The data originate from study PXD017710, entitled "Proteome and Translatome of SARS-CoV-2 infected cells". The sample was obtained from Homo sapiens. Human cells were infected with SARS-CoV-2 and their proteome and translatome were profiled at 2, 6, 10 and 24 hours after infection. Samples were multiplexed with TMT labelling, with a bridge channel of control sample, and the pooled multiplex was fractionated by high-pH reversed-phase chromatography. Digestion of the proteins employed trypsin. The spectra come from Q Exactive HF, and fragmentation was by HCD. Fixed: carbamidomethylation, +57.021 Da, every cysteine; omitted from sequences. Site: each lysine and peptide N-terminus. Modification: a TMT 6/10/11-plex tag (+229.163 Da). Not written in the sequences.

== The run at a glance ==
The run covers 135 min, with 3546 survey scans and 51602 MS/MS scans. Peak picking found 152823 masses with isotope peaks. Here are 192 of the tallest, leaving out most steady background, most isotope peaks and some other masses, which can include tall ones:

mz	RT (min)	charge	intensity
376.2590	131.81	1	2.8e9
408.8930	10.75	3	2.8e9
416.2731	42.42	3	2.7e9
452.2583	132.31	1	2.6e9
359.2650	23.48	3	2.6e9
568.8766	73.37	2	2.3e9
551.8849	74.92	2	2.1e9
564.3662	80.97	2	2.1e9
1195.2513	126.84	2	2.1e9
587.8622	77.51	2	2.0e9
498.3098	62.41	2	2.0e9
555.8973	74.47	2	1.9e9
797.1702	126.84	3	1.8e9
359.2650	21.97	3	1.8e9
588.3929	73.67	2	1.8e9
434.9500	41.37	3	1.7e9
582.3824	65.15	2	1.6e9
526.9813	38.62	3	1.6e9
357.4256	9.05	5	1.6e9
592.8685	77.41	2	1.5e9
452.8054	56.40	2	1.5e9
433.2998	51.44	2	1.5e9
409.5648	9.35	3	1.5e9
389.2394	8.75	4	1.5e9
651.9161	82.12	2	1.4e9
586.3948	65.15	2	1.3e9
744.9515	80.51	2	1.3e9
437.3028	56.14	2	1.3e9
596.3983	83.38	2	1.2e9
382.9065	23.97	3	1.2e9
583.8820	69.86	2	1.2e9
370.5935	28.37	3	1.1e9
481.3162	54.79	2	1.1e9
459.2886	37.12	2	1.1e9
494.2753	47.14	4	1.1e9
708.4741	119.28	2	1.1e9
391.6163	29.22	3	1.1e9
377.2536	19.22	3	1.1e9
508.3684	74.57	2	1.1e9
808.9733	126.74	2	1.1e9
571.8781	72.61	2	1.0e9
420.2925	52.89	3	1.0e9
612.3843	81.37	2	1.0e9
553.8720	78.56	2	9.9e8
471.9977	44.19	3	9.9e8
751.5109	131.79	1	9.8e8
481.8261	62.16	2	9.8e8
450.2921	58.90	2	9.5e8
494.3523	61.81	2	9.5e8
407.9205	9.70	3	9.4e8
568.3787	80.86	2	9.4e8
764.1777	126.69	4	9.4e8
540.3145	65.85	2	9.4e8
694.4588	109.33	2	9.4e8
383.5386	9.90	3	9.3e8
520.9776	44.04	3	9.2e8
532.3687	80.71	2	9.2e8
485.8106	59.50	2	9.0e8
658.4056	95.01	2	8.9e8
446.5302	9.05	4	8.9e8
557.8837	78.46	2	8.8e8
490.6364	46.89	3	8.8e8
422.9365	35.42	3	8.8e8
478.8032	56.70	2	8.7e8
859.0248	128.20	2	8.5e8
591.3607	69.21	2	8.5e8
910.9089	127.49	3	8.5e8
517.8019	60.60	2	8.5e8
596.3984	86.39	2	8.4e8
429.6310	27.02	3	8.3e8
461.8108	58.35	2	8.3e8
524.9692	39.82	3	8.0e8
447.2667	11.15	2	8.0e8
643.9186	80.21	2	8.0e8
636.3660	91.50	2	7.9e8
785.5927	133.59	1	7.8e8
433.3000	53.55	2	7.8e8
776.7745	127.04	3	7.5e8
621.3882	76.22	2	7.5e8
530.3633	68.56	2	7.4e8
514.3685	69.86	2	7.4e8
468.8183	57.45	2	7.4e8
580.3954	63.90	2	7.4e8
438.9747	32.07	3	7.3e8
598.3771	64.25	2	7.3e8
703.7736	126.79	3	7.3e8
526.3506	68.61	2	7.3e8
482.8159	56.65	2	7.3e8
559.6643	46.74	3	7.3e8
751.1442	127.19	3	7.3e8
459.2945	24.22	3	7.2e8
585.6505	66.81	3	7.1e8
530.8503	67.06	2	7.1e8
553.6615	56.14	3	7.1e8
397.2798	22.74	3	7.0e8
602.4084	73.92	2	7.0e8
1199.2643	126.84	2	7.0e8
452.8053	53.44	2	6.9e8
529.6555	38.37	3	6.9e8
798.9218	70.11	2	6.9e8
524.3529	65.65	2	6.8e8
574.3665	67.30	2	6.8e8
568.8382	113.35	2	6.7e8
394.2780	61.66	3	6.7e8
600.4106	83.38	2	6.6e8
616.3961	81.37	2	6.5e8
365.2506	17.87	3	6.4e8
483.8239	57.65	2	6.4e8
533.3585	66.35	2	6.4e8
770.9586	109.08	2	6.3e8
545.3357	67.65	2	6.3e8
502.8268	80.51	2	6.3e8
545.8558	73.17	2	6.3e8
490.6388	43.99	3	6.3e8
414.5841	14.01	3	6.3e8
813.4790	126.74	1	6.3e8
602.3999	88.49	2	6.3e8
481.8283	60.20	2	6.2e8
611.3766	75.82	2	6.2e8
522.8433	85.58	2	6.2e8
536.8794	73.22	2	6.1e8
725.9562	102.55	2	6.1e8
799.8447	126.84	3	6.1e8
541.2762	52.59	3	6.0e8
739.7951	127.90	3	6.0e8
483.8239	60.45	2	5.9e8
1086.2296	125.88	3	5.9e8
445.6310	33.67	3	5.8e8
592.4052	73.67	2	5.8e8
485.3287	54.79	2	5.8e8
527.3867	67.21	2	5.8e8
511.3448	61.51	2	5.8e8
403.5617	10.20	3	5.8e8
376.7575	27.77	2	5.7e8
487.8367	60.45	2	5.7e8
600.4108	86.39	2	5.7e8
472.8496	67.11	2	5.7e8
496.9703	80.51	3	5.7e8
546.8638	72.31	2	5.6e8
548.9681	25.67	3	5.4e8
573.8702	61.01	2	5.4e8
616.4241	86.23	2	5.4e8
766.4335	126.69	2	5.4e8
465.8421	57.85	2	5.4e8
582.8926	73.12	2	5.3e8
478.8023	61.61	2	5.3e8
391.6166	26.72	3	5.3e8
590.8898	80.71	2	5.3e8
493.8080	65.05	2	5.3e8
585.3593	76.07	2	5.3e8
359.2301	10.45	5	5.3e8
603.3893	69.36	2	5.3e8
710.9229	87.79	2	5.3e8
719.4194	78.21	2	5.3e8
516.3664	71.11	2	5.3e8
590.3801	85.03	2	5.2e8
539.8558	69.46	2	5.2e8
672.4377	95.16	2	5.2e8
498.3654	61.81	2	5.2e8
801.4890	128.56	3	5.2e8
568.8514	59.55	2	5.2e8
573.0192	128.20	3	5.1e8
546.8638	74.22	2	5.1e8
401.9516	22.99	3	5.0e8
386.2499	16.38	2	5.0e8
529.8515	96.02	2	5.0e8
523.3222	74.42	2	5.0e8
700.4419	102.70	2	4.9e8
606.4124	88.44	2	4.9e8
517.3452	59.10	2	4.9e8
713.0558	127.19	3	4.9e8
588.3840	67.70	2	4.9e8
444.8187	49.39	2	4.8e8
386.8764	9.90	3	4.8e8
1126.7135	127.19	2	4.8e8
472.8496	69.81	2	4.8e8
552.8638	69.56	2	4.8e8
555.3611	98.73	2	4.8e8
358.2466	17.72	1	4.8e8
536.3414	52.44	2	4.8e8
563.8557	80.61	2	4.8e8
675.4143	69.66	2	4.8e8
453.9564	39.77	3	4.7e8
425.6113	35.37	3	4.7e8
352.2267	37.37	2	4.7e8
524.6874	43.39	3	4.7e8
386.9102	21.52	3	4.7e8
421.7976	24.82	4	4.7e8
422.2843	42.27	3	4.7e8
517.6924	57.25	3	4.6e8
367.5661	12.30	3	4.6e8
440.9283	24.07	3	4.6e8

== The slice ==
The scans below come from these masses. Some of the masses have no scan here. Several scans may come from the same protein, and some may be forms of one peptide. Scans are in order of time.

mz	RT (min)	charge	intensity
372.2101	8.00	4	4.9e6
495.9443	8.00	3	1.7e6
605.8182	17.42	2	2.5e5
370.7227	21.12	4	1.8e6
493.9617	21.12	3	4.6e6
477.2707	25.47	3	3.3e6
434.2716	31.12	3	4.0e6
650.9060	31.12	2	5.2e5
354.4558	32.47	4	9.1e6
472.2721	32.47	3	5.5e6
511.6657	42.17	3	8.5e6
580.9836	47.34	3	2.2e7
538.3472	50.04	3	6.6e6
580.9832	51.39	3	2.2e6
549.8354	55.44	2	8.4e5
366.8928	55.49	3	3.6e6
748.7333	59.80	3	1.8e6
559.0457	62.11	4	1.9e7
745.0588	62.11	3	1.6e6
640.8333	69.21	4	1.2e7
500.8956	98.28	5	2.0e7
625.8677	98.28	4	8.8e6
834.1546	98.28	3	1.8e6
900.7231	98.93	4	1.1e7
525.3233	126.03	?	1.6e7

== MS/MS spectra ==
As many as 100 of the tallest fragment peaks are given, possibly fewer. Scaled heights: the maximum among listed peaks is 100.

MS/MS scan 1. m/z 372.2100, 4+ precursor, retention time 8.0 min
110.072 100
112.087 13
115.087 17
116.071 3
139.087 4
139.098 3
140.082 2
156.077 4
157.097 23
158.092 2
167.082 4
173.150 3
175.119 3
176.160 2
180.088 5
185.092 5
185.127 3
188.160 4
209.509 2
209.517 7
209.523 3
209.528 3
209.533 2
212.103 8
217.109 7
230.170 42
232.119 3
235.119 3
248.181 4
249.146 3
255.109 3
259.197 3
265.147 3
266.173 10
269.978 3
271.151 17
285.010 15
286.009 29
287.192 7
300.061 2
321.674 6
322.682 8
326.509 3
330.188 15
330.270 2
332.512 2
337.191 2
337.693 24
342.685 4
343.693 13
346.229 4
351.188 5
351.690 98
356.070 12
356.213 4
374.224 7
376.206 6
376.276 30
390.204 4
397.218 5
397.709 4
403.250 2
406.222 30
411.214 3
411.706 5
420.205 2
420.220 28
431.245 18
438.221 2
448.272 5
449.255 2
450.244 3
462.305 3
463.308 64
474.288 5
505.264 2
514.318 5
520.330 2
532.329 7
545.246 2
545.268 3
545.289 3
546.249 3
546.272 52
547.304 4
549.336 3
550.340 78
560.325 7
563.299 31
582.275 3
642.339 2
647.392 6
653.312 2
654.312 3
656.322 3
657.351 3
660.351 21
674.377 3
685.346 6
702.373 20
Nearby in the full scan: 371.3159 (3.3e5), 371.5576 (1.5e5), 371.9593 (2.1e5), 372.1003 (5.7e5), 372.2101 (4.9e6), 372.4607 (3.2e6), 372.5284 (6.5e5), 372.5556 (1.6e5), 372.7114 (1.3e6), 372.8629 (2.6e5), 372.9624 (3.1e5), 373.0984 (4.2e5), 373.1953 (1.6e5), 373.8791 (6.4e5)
Assignments:
110.07	imm. H
112.09	imm. R-NH3
157.10	internal PS-CO
167.08	internal PS-H2O
185.09	internal PS
230.17	cleaved tag
235.12	internal HP
259.20	a_1
287.19	b_1
342.69	b_5-H2O^2
346.23	a_2
351.69	b_5^2
356.21	b_2-H2O
374.22	b_2
376.28	y_1
403.25	a_3
411.21	b_6-H2O^2
411.71	b_6-NH3^2
420.22	b_6^2
431.25	b_3
463.31	y_2
532.33	y_3-H2O
546.27	b_4
550.34	y_3
647.39	y_4
674.38	a_5
685.35	b_5-NH3
702.37	b_5
Peptide call: GSGDRHPSSK
Assignment confidence: secure
Other possibilities: none

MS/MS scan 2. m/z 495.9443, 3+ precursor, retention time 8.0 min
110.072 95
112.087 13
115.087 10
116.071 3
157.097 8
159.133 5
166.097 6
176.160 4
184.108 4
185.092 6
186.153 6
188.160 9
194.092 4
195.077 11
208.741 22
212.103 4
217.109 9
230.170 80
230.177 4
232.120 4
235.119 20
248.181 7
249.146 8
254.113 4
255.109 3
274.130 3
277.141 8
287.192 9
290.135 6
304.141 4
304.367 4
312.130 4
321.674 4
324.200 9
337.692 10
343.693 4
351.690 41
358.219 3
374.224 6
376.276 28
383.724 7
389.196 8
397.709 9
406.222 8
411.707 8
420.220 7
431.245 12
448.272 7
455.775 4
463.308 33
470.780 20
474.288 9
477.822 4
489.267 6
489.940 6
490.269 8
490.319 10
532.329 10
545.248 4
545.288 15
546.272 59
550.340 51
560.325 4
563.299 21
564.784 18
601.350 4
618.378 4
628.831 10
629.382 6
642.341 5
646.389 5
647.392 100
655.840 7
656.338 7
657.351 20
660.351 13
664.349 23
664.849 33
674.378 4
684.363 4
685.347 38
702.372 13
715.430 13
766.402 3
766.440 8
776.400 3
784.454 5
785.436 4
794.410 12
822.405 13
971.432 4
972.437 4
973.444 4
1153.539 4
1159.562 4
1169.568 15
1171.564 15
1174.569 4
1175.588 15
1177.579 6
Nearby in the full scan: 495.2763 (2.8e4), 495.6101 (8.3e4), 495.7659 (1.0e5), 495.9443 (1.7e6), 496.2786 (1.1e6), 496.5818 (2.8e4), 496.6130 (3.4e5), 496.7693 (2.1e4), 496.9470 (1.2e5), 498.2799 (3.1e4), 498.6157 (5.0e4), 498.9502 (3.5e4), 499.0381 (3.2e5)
The same neutral mass as scan 1, at another charge and at about the same time. Recurring here: scan 1's b_4, b_5, b_5^2, b_6^2, y_1, y_2, y_3 and y_4.
Assignments:
110.07	imm. H
112.09	imm. R-NH3
157.10	internal PS-CO
185.09	internal PS
230.17	cleaved tag
235.12	internal HP
287.19	b_1
324.20	y_4^2
351.69	b_5^2
374.22	b_2
376.28	y_1
383.72	y_5-H2O^2
411.71	b_6-NH3^2
420.22	b_6^2
431.25	b_3
463.31	y_2
470.78	y_6^2
489.94	precursor-H2O^3
490.27	precursor-NH3^3
532.33	y_3-H2O
546.27	b_4
550.34	y_3
629.38	y_4-H2O
647.39	y_4
674.38	a_5
684.36	b_5-H2O
685.35	b_5-NH3
702.37	b_5
766.44	y_5-H2O
784.45	y_5
822.41	b_6-NH3
Peptide call: GSGDRHPSSK
Assignment confidence: secure
Other possibilities: none

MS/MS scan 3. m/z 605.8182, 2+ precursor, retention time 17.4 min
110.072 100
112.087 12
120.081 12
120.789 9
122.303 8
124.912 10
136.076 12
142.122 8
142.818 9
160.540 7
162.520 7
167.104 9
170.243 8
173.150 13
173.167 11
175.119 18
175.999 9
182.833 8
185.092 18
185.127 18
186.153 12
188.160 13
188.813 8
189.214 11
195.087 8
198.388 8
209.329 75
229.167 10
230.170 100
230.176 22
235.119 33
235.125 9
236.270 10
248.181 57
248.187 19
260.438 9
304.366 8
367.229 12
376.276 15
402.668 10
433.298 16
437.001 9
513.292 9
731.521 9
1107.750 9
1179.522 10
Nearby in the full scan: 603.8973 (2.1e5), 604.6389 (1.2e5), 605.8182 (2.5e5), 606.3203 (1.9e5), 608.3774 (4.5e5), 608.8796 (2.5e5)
Assignments: nothing assigned
Peptide call: not identified

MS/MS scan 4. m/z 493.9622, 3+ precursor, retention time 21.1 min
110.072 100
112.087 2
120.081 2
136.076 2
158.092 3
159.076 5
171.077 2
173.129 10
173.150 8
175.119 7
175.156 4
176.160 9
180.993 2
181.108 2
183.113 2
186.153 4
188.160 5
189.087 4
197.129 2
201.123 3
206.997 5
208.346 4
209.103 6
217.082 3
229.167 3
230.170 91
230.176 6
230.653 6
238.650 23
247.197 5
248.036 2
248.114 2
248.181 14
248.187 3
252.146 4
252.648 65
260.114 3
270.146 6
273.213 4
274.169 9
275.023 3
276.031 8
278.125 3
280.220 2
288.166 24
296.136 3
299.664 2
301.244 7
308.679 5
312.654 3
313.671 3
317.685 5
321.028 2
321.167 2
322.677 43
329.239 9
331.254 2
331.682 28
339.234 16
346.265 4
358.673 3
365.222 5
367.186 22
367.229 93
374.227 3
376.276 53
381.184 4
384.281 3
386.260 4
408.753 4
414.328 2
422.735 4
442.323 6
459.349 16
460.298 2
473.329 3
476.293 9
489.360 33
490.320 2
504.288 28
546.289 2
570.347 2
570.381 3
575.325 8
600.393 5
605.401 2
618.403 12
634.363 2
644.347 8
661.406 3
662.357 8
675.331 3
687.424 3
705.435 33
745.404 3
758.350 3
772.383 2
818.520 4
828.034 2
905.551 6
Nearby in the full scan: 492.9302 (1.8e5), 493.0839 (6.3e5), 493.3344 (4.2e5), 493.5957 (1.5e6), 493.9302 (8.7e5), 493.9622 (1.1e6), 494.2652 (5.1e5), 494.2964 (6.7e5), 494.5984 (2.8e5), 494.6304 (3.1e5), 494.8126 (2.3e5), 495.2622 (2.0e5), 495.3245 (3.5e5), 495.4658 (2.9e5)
Assignments:
110.07	imm. H
159.08	internal AS
173.13	internal SI-CO
181.11	internal HA-CO
183.11	internal SI-H2O
189.09	internal SE-CO
201.12	internal SI
209.10	internal HA
217.08	internal SE
230.17	cleaved tag
252.65	b_2^2
278.13	internal HAS-H2O
288.17	b_3^2
296.14	internal HAS
322.68	b_4-H2O^2
331.68	b_4^2
339.23	a_1
367.23	b_1
376.28	y_1
422.74	b_6-H2O^2
476.29	a_2
489.36	y_2
504.29	b_2
575.33	b_3
600.39	y_3-H2O
618.40	y_3
634.36	a_4
644.35	b_4-H2O
662.36	b_4
687.42	y_4-H2O
705.44	y_4
818.52	y_5
905.55	y_6
Peptide call: HHASISELK
Assignment confidence: secure
Other possibilities: none

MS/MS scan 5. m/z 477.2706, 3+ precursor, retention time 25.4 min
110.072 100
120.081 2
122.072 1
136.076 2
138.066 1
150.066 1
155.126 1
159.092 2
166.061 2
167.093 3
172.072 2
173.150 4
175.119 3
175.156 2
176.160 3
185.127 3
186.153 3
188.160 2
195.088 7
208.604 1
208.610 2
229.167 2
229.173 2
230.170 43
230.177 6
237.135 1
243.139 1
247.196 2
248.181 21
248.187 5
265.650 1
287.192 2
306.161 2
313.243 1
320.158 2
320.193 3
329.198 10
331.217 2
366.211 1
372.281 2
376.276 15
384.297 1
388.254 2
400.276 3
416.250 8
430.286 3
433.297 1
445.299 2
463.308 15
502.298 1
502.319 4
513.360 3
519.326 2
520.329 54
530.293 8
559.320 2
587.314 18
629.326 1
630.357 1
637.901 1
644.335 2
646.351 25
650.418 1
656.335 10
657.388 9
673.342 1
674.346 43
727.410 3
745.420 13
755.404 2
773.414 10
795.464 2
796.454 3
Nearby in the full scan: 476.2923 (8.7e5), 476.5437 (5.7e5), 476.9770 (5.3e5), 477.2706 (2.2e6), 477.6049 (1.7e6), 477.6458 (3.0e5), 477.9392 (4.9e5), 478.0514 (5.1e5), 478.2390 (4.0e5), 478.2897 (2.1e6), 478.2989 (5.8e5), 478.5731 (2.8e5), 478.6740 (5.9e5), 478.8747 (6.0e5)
Assignments:
110.07	imm. H
159.09	imm. W
167.09	internal HG-CO
172.07	internal NG
195.09	internal HG
230.17	cleaved tag
237.14	internal VH
320.19	y_4-H2O^2
329.20	y_4^2
376.28	y_1
388.25	a_1
416.25	b_1
445.30	y_2-H2O
463.31	y_2
502.30	a_2
502.32	y_3-H2O
520.33	y_3
530.29	b_2
559.32	a_3
587.31	b_3
646.35	a_4
656.34	b_4-H2O
657.39	y_4
674.35	b_4
745.42	a_5
755.40	b_5-H2O
773.41	b_5
Peptide call: WNGSVHGSK
Assignment confidence: secure
Other possibilities: none

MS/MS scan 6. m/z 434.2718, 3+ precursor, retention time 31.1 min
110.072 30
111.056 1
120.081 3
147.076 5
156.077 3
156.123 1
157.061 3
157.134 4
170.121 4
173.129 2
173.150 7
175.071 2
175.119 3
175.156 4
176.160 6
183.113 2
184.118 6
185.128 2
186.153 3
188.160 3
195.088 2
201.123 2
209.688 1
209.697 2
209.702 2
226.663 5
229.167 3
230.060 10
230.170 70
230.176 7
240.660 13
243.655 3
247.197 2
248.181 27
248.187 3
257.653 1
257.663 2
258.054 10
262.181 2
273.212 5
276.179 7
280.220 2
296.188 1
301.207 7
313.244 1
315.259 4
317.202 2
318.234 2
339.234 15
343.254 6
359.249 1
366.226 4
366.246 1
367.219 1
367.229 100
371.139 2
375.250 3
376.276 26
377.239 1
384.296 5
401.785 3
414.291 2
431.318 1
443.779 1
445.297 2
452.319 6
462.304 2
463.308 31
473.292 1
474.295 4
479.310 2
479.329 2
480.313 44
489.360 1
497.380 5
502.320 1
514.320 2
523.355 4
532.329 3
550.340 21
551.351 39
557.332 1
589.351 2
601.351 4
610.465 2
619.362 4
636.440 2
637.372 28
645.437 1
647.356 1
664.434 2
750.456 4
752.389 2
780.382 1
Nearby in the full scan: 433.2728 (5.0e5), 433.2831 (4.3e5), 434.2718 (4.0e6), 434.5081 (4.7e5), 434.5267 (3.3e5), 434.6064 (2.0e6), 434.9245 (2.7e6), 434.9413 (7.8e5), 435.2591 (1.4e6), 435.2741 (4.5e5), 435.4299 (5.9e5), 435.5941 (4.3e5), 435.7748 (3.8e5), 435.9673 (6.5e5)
Assignments:
110.07	imm. H
147.08	internal SS-CO
157.06	internal SS-H2O
157.13	internal LA-CO
173.13	internal LS-CO
175.07	internal SS
183.11	internal LS-H2O
184.12	b_1^2
185.13	internal LA
201.12	internal LS
230.17	cleaved tag
240.66	b_2^2
276.18	b_3^2
339.23	a_1
359.25	y_1-NH3
367.22	y_5-NH3^2
367.23	b_1
376.28	y_1
445.30	y_2-H2O
452.32	a_2
462.30	b_2-H2O
463.31	y_2
480.31	b_2
523.36	a_3
532.33	y_3-H2O
550.34	y_3
551.35	b_3
619.36	y_4-H2O
636.44	a_4
637.37	y_4
664.43	b_4
750.46	y_5
Peptide call: HLALSSSK
Assignment confidence: secure
Other possibilities: none

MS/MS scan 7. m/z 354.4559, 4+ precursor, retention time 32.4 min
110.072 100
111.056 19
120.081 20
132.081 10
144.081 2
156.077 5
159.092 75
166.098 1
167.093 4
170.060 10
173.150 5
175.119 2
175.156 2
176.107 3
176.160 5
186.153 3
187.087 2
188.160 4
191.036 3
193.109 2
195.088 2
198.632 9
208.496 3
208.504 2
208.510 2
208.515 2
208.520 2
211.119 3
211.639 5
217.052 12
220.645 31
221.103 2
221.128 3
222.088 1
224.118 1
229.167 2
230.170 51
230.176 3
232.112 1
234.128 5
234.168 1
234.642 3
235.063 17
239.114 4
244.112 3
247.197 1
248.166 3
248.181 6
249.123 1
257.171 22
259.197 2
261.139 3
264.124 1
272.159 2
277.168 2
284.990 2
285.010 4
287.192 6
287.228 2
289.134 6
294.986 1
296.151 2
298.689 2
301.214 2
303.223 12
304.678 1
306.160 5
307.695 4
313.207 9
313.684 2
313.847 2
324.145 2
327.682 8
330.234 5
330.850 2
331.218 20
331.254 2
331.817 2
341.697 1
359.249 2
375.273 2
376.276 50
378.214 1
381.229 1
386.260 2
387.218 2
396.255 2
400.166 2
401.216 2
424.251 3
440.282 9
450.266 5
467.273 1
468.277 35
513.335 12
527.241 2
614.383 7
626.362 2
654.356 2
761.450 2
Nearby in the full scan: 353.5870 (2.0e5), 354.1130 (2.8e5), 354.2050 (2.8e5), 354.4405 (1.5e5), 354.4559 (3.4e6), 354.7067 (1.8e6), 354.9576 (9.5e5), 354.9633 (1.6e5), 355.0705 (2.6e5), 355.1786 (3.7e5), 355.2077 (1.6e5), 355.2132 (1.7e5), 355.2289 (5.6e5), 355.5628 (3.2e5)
Assignments:
110.07	imm. H
120.08	imm. F
159.09	imm. W
211.12	internal TH-CO
221.10	internal TH-H2O
221.13	internal FT-CO
230.17	cleaved tag
234.64	b_2^2
239.11	internal TH
249.12	internal FT
257.17	y_2^2
296.15	internal HW-CO
298.69	y_3-H2O^2
303.22	a_1
307.70	y_3^2
324.15	internal HW
327.68	b_3^2
331.22	b_1
359.25	y_1-NH3
376.28	y_1
381.23	y_4^2
401.22	b_4^2
440.28	a_2
450.27	b_2-H2O
468.28	b_2
513.34	y_2
614.38	y_3
626.36	a_3
654.36	b_3
761.45	y_4
Peptide call: THWFTHK
Assignment confidence: secure
Other possibilities: none

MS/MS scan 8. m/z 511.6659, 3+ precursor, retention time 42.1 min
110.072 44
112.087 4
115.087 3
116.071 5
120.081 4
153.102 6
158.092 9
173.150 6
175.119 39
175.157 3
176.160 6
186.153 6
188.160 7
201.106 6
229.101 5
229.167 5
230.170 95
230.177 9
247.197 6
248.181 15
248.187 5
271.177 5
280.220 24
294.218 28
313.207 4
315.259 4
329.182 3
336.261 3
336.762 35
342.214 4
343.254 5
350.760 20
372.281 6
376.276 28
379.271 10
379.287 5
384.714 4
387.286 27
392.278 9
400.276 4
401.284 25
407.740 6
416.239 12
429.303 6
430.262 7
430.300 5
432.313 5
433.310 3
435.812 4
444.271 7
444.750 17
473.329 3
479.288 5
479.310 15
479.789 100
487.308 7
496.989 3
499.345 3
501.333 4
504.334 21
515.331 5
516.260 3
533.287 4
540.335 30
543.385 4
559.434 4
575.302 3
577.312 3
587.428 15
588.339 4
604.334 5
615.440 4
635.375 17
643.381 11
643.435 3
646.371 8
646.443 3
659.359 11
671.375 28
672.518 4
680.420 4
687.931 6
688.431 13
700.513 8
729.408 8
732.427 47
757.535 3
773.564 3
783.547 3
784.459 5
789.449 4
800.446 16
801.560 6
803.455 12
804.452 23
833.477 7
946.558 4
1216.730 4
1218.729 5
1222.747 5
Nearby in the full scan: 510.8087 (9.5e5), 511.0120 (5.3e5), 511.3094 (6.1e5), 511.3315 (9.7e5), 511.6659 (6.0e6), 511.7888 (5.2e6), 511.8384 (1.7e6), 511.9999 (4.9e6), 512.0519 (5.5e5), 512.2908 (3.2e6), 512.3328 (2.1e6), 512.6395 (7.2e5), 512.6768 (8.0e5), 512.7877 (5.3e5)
Assignments:
230.17	cleaved tag
294.22	b_1^2
350.76	b_2^2
376.28	y_1
392.28	b_3-H2O^2
401.28	b_3^2
487.31	y_2-NH3
504.33	y_2
515.33	b_5^2
559.43	a_1
587.43	b_1
635.38	y_3
672.52	a_2
700.51	b_2
732.43	y_4
773.56	a_3
783.55	b_3-H2O
801.56	b_3
833.48	y_5
946.56	y_6
Peptide call: KLTPMQK
Assignment confidence: secure
Other possibilities: none

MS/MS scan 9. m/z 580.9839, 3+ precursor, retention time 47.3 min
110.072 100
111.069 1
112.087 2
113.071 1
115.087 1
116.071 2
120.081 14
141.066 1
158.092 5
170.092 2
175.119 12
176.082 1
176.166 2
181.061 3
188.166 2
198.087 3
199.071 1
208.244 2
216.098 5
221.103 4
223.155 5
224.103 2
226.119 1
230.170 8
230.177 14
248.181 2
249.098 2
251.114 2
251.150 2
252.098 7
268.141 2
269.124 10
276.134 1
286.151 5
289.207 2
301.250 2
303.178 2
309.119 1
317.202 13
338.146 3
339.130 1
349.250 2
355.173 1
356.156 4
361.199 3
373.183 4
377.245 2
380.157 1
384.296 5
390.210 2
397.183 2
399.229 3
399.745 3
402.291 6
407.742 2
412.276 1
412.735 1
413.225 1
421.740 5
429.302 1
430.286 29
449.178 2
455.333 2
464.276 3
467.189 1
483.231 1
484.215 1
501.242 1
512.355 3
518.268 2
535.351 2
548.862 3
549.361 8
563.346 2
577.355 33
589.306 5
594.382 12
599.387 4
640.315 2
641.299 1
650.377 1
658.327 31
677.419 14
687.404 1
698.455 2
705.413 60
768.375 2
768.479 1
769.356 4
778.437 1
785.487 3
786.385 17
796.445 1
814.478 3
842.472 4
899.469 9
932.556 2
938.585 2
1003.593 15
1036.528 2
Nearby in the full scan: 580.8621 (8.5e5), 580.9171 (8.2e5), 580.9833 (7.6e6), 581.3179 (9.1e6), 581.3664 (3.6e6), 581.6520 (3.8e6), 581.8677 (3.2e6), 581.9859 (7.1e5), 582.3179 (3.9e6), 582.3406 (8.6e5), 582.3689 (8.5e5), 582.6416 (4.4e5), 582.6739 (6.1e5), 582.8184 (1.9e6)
Assignments:
110.07	imm. H
112.09	imm. R-NH3
113.07	internal S[Dehydrated]A-CO
120.08	imm. F
141.07	internal S[Dehydrated]A
158.09	y_1-NH3
170.09	internal QS[Dehydrated]-CO
175.12	y_1
198.09	internal QS[Dehydrated]
216.10	internal QS
223.16	internal HI-CO
230.17	cleaved tag
251.11	internal QS[Dehydrated]A-H2O
251.15	internal HI
269.12	internal QS[Dehydrated]A
276.13	internal FQ
286.15	y_2-NH3
289.21	a_1
303.18	y_2
317.20	b_1
356.16	internal S[Dehydrated]AQS
373.18	y_3-NH3
390.21	y_3
397.18	internal QS[Dehydrated]AQ
402.29	a_2
412.28	b_2-H2O
412.74	b_5-H2O^2
413.23	b_5-NH3^2
421.74	b_5^2
430.29	b_2
501.24	y_4-NH3
518.27	y_4
549.36	a_3
577.36	b_3
589.31	y_5
640.32	y_6-H2O
641.30	y_6-NH3
658.33	y_6
677.42	a_4
687.40	b_4-H2O
705.41	b_4
768.38	y_7-H2O
769.36	y_7-NH3
786.39	y_7
814.48	a_5
842.47	b_5
899.47	y_8
1036.53	y_9
Peptide call: SIFQHIQS[Dehydrated]AQSQR
Assignment confidence: probable
Other possibilities: none

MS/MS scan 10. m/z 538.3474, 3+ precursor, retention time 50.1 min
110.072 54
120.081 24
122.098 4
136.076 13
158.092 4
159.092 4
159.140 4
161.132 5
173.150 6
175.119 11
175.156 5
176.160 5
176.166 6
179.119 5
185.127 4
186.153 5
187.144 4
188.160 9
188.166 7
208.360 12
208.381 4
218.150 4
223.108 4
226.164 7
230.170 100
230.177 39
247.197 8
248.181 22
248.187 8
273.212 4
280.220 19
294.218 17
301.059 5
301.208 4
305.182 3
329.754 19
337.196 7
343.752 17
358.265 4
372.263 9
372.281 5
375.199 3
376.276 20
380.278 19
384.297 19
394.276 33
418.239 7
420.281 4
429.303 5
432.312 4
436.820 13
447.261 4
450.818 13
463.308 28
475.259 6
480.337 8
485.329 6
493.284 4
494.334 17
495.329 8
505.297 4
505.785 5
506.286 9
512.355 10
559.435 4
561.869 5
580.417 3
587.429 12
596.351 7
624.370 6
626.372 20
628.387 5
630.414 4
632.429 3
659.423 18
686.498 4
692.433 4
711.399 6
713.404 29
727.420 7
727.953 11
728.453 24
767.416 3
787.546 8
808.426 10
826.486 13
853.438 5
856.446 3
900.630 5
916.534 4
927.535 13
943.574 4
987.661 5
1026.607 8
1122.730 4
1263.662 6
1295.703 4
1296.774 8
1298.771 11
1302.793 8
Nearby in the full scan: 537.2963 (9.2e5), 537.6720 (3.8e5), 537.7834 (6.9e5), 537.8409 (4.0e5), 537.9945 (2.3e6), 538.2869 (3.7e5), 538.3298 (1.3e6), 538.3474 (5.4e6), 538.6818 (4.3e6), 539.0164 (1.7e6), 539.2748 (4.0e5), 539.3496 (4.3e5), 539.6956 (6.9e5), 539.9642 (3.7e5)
Assignments:
136.08	imm. Y
230.17	cleaved tag
294.22	b_1^2
343.75	b_2^2
358.27	y_1-H2O
376.28	y_1
394.28	b_3^2
450.82	b_4^2
463.31	y_2
485.33	b_5-H2O^2
494.33	b_5^2
505.30	y_7-NH3^2
559.44	a_1
587.43	b_1
626.37	y_3
686.50	b_2
713.40	y_4
787.55	b_3
826.49	y_5
900.63	b_4
927.54	y_6
987.66	b_5
1026.61	y_7
Peptide call: KVTLSYSK
Assignment confidence: secure
Other possibilities: none

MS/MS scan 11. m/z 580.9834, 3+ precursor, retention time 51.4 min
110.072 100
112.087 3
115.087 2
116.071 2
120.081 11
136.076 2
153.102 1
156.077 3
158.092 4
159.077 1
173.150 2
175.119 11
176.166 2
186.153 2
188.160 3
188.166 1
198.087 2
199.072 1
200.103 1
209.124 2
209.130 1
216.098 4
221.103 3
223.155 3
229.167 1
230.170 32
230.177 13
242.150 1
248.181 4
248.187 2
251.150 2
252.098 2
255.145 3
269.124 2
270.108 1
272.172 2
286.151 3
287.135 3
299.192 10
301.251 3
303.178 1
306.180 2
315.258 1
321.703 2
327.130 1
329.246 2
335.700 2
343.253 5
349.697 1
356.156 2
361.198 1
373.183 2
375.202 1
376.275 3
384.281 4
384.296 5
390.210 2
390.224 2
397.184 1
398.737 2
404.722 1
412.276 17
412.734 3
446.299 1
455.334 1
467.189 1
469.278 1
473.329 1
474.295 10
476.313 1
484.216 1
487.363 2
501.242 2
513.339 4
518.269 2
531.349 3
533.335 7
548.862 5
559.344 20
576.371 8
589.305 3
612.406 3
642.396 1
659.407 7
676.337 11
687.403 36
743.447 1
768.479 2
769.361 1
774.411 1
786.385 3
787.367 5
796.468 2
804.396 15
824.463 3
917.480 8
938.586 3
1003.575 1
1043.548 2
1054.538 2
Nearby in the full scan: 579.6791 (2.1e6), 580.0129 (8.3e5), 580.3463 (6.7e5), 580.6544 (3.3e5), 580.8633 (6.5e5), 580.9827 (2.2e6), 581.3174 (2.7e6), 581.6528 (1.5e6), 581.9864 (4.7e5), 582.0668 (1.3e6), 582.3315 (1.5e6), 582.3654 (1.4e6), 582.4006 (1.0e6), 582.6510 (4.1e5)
Same precursor as scan 9, but 4 min later. A modification may sit on another residue here, which would move the fragments between the two sites. Recurring here: that scan's y_1, y_2, y_3, y_4 and y_5.
Assignments:
110.07	imm. H
112.09	imm. R-NH3
120.08	imm. F
158.09	y_1-NH3
159.08	internal SA
175.12	y_1
198.09	internal QS-H2O
200.10	internal AQ
216.10	internal QS
223.16	internal HI-CO
230.17	cleaved tag
242.15	internal IQ
251.15	internal HI
269.12	internal QSA-H2O
286.15	y_2-NH3
287.14	internal QSA
299.19	b_1
303.18	y_2
373.18	y_3-NH3
384.28	a_2
390.21	y_3
412.28	b_2
412.73	b_5^2
469.28	b_6^2
501.24	y_4-NH3
518.27	y_4
531.35	a_3
559.34	b_3
589.31	y_5
659.41	a_4
676.34	y_6
687.40	b_4
786.39	y_7-H2O
787.37	y_7-NH3
796.47	a_5
804.40	y_7
824.46	b_5
917.48	y_8
1054.54	y_9
Peptide call: S[Dehydrated]IFQHIQSAQSQR
Assignment confidence: probable
Other possibilities: none

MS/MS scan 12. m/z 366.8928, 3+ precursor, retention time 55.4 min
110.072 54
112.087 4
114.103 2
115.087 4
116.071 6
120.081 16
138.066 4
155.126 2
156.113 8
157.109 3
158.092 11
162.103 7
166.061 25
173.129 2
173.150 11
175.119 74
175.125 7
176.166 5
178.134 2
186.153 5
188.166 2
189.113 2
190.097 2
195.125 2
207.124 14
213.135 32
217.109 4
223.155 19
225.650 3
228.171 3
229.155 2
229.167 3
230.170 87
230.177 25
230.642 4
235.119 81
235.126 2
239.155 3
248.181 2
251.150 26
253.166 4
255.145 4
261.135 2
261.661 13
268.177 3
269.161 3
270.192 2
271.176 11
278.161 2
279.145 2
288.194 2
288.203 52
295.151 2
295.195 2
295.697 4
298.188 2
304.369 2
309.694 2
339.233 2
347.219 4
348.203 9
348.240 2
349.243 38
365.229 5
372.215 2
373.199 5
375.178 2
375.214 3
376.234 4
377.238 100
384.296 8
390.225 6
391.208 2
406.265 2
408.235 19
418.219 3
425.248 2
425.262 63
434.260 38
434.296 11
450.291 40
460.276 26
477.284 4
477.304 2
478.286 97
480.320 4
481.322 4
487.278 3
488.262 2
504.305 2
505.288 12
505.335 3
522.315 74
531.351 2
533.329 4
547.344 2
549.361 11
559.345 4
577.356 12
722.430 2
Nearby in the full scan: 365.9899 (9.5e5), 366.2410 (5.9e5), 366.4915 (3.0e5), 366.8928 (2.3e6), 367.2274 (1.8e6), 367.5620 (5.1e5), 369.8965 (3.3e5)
Assignments:
110.07	imm. H
112.09	imm. R-NH3
120.08	imm. F
157.11	y_1-H2O
158.09	y_1-NH3
175.12	y_1
207.12	internal PH-CO
213.14	y_3^2
223.16	internal HL-CO
230.17	cleaved tag
235.12	internal PH
251.15	internal HL
261.66	y_4^2
270.19	y_2-H2O
271.18	y_2-NH3
288.20	y_2
348.20	internal PHL
349.24	a_1
377.24	b_1
408.24	y_3-NH3
425.26	y_3
450.29	a_2
460.28	b_2-H2O
478.29	b_2
504.31	y_4-H2O
505.29	y_4-NH3
522.32	y_4
549.36	a_3
559.35	b_3-H2O
577.36	b_3
722.43	y_6
Peptide call: FTVPHLR
Assignment confidence: secure
Other possibilities: none

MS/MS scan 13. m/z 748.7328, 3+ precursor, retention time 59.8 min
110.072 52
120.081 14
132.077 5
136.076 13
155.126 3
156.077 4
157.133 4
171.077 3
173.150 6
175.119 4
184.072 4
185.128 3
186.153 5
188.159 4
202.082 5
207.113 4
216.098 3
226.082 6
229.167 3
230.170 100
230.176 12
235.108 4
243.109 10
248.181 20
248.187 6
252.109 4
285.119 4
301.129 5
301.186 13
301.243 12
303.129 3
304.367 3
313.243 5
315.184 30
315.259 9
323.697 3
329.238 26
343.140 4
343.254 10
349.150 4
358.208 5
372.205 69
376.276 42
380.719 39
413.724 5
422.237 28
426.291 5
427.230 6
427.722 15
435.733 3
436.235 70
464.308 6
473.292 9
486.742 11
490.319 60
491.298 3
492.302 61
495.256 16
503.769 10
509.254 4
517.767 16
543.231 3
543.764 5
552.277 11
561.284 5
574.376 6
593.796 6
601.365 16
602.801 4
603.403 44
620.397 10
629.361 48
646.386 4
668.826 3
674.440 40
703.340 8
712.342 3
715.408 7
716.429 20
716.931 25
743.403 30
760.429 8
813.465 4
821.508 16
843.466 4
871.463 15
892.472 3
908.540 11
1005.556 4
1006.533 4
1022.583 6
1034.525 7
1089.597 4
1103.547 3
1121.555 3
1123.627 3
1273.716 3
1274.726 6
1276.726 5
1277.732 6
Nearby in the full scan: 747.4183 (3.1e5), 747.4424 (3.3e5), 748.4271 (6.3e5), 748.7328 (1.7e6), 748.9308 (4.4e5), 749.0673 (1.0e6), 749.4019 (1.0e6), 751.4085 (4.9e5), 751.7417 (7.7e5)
Assignments:
110.07	imm. H
120.08	imm. F
136.08	imm. Y
157.13	internal AL-CO
184.07	internal NS-H2O
185.13	internal AL
202.08	internal NS
207.11	internal SF-CO
216.10	internal TN
230.17	cleaved tag
235.11	internal SF
243.11	internal NQ
252.11	internal HN
285.12	internal STN-H2O
301.13	internal YH
301.24	a_1
303.13	internal STN
315.18	b_3^2
329.24	b_1
349.15	internal NSF
372.21	b_4^2
376.28	y_1
427.23	b_5-H2O^2
427.72	b_5-NH3^2
436.24	b_5^2
464.31	a_2
473.29	y_2-NH3
490.32	y_2
492.30	b_2
509.25	b_6-NH3^2
517.77	b_6^2
543.23	internal YHNQ
552.28	b_7-H2O^2
561.28	b_7^2
601.37	a_3
602.80	b_8-H2O^2
603.40	y_3
629.36	b_3
668.83	b_9^2
674.44	y_4
703.34	b_10-H2O^2
712.34	b_10^2
715.41	a_4
743.40	b_4
821.51	y_5
843.47	a_5
871.46	b_5
908.54	y_6
1005.56	y_7-NH3
1006.53	a_6
1022.58	y_7
1034.53	b_6
1103.55	b_7-H2O
1121.56	b_7
1123.63	y_8
Peptide call: VYHNQYSTNSFALNK
Assignment confidence: secure
Other possibilities: none

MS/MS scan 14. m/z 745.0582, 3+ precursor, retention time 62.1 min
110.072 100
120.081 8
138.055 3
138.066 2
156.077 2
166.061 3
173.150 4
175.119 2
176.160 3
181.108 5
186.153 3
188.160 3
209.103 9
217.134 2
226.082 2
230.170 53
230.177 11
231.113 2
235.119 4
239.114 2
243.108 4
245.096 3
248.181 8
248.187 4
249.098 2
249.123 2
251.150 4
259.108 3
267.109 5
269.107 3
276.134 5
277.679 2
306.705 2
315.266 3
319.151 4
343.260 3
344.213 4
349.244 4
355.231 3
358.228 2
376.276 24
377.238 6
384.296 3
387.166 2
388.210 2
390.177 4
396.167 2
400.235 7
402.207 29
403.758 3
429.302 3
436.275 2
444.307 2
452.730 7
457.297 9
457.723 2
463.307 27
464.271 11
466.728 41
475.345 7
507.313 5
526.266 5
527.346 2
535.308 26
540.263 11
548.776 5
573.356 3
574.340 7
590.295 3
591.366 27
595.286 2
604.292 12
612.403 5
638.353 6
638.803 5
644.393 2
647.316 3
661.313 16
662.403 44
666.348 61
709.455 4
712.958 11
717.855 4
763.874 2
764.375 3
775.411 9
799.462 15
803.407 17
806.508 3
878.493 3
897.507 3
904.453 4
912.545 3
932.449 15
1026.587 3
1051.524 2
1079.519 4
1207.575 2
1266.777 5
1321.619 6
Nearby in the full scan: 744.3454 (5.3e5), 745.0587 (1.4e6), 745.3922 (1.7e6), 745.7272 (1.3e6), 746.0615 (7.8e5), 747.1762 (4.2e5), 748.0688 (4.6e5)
Assignments:
110.07	imm. H
120.08	imm. F
181.11	internal HA-CO
209.10	internal HA
230.17	cleaved tag
239.11	internal HE-CO
243.11	internal QN
249.10	internal HE-H2O
251.15	internal LH
267.11	internal HE
269.11	internal MH
276.13	internal FQ
349.24	a_1
376.28	y_1
377.24	b_1
390.18	internal FQN
400.24	y_5^2
402.21	b_5^2
436.28	a_2
457.72	b_6-H2O^2
463.31	y_2
464.27	b_2
466.73	b_6^2
507.31	a_3
535.31	b_3
540.26	b_7^2
573.36	y_3-H2O
574.34	y_3-NH3
591.37	y_3
595.29	b_8-H2O^2
604.29	b_8^2
638.35	a_4
644.39	y_4-H2O
661.31	b_9^2
662.40	y_4
666.35	b_4
717.86	b_10^2
775.41	y_11-H2O^2
799.46	y_5
803.41	b_5
904.45	a_6
912.55	y_6
932.45	b_6
1026.59	y_7
1051.52	a_7
1079.52	b_7
1207.58	b_8
1321.62	b_9
Peptide call: FSAMHEFQNLHAQSK
Assignment confidence: secure
Other possibilities: none

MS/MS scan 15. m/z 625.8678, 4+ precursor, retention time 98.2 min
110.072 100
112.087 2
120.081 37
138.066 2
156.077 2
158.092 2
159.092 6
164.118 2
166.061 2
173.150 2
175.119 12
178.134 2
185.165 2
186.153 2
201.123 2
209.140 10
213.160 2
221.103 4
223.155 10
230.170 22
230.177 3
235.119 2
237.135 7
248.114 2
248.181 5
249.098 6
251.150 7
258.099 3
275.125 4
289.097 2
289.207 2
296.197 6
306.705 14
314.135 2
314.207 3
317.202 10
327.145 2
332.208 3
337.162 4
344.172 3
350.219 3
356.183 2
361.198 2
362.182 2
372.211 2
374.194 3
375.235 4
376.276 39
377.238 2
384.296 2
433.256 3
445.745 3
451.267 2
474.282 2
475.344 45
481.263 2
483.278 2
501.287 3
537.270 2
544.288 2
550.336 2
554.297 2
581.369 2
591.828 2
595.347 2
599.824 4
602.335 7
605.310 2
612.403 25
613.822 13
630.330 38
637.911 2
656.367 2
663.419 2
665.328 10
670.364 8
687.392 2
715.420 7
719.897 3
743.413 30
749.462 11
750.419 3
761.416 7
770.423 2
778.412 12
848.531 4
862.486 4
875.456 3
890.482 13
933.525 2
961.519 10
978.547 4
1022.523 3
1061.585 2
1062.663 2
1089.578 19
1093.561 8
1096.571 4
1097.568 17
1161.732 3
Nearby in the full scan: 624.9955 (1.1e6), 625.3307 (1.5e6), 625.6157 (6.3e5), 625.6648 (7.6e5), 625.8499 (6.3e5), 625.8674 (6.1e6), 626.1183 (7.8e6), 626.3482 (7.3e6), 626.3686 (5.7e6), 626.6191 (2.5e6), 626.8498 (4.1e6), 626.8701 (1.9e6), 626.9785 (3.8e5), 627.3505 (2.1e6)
Assignments:
110.07	imm. H
120.08	imm. F
185.17	internal IV-CO
201.12	internal VT
209.14	internal VH-CO
213.16	internal IV
223.16	internal HI-CO
230.17	cleaved tag
237.14	internal VH
251.15	internal HI
275.13	internal HH
289.21	a_1
296.20	internal IVT-H2O
306.71	y_3^2
314.14	internal PSE
314.21	internal IVT
317.20	b_1
337.16	internal AQH
350.22	internal HIV
374.19	internal VHH
375.24	y_4^2
376.28	y_1
451.27	internal HIVT
475.34	y_2
483.28	b_3-H2O
501.29	b_3
581.37	y_8^2
602.34	a_4
605.31	b_9-NH3^2
612.40	y_3
613.82	b_9^2
630.33	b_4
637.91	y_9^2
670.36	b_10^2
715.42	a_5
719.90	b_11^2
743.41	b_5
749.46	y_4
761.42	b_12-H2O^2
770.42	b_12^2
848.53	y_5
862.49	a_6
890.48	b_6
933.53	a_7
961.52	b_7
1061.59	a_8
1062.66	y_7
1089.58	b_8
1161.73	y_8
Peptide call: SPSELFAQHIVTIVHHVK
Assignment confidence: secure
Other possibilities: none

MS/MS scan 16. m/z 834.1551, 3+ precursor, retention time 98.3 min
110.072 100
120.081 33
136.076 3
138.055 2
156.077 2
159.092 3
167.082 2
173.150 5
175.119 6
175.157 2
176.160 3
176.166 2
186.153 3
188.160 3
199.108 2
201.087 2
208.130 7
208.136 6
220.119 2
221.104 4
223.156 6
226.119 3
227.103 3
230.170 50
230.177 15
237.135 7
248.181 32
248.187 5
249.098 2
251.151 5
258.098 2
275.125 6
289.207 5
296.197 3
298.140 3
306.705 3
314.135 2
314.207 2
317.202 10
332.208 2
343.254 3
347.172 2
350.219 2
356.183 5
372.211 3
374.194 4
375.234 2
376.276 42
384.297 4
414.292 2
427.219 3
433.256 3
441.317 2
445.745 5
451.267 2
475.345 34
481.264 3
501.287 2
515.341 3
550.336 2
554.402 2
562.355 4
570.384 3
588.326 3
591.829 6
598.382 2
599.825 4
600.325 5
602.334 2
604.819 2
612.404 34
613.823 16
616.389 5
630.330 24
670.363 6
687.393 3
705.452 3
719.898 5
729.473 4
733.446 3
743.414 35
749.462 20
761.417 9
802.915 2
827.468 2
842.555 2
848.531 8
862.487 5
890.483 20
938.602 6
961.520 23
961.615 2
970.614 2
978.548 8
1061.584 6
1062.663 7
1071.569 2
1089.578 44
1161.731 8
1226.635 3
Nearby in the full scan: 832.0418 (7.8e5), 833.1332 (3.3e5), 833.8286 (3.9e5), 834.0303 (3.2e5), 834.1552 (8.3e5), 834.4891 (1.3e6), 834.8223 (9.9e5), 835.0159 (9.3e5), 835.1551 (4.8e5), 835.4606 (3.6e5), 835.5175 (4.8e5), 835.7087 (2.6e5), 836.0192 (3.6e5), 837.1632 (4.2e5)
The same neutral mass as scan 15, at another charge and at about the same time. Recurring here: scan 15's y_2, y_3, y_3^2, y_4, y_4^2, y_5, y_7 and y_8.
Assignments:
110.07	imm. H
120.08	imm. F
223.16	internal HI-CO
230.17	cleaved tag
237.14	internal VH
251.15	internal HI
275.13	internal HH
289.21	a_1
296.20	internal IVT-H2O
306.71	y_3^2
314.14	internal PSE
314.21	internal IVT
317.20	b_1
347.17	internal FAQ
350.22	internal HIV
374.19	internal VHH
375.23	y_4^2
376.28	y_1
427.22	internal PSEL
451.27	internal HIVT
475.35	y_2
501.29	b_3
602.33	a_4
604.82	b_9-H2O^2
612.40	y_3
613.82	b_9^2
630.33	b_4
670.36	b_10^2
719.90	b_11^2
743.41	b_5
749.46	y_4
761.42	b_12-H2O^2
848.53	y_5
862.49	a_6
890.48	b_6
961.52	b_7
961.62	y_6
1061.58	a_8
1062.66	y_7
1071.57	b_8-H2O
1089.58	b_8
1161.73	y_8
1226.64	b_9
Peptide call: SPSELFAQHIVTIVHHVK
Assignment confidence: secure
Other possibilities: none

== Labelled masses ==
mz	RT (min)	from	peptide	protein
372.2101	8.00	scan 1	GSGDRHPSSK	SPTY2D1
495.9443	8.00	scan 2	GSGDRHPSSK	SPTY2D1
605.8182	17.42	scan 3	not assigned	-
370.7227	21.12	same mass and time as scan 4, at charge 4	HHASISELK	EPB41
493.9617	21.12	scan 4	HHASISELK	EPB41
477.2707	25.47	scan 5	WNGSVHGSK	BPTF
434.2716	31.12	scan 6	HLALSSSK	SPTY2D1
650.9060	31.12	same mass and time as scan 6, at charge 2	HLALSSSK	SPTY2D1
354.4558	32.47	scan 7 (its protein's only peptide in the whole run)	THWFTHK	ANKMY2 (rests on one peptide)
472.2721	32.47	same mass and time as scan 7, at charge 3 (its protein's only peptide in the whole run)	THWFTHK	ANKMY2 (rests on one peptide)
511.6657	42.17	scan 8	KLTPMQK	SLAIN2
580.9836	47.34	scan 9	SIFQHIQS[Dehydrated]AQSQR	THRAP3
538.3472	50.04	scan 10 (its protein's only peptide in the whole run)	KVTLSYSK	WASHC2C (rests on one peptide)
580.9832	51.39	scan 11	S[Dehydrated]IFQHIQSAQSQR	THRAP3
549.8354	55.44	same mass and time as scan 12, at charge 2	FTVPHLR	ITGA5
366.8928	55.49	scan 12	FTVPHLR	ITGA5
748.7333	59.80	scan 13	VYHNQYSTNSFALNK	BPTF
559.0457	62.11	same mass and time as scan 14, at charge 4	FSAMHEFQNLHAQSK	GYS1
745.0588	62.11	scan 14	FSAMHEFQNLHAQSK	GYS1
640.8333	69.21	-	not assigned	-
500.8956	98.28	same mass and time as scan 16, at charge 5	SPSELFAQHIVTIVHHVK	THRAP3
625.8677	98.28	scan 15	SPSELFAQHIVTIVHHVK	THRAP3
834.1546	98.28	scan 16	SPSELFAQHIVTIVHHVK	THRAP3
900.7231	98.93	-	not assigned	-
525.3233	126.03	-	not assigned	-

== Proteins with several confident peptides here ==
- Scans 1, 2 and 6: 2 peptides of Protein SPT2 homolog (SPTY2D1, Q68D10). These scans cover residues 245-254 and 274-281 of its 685 residues.
- Scans 5 and 13: 2 peptides of Nucleosome-remodeling factor subunit BPTF (BPTF, Q12830). These scans cover residues 850-864 and 891-899 of its 3046 residues.
- Scans 9, 11, 15 and 16: 2 peptides of Thyroid hormone receptor-associated protein 3 (THRAP3, Q9Y2W1). These scans cover residues 609-639 of its 955 residues.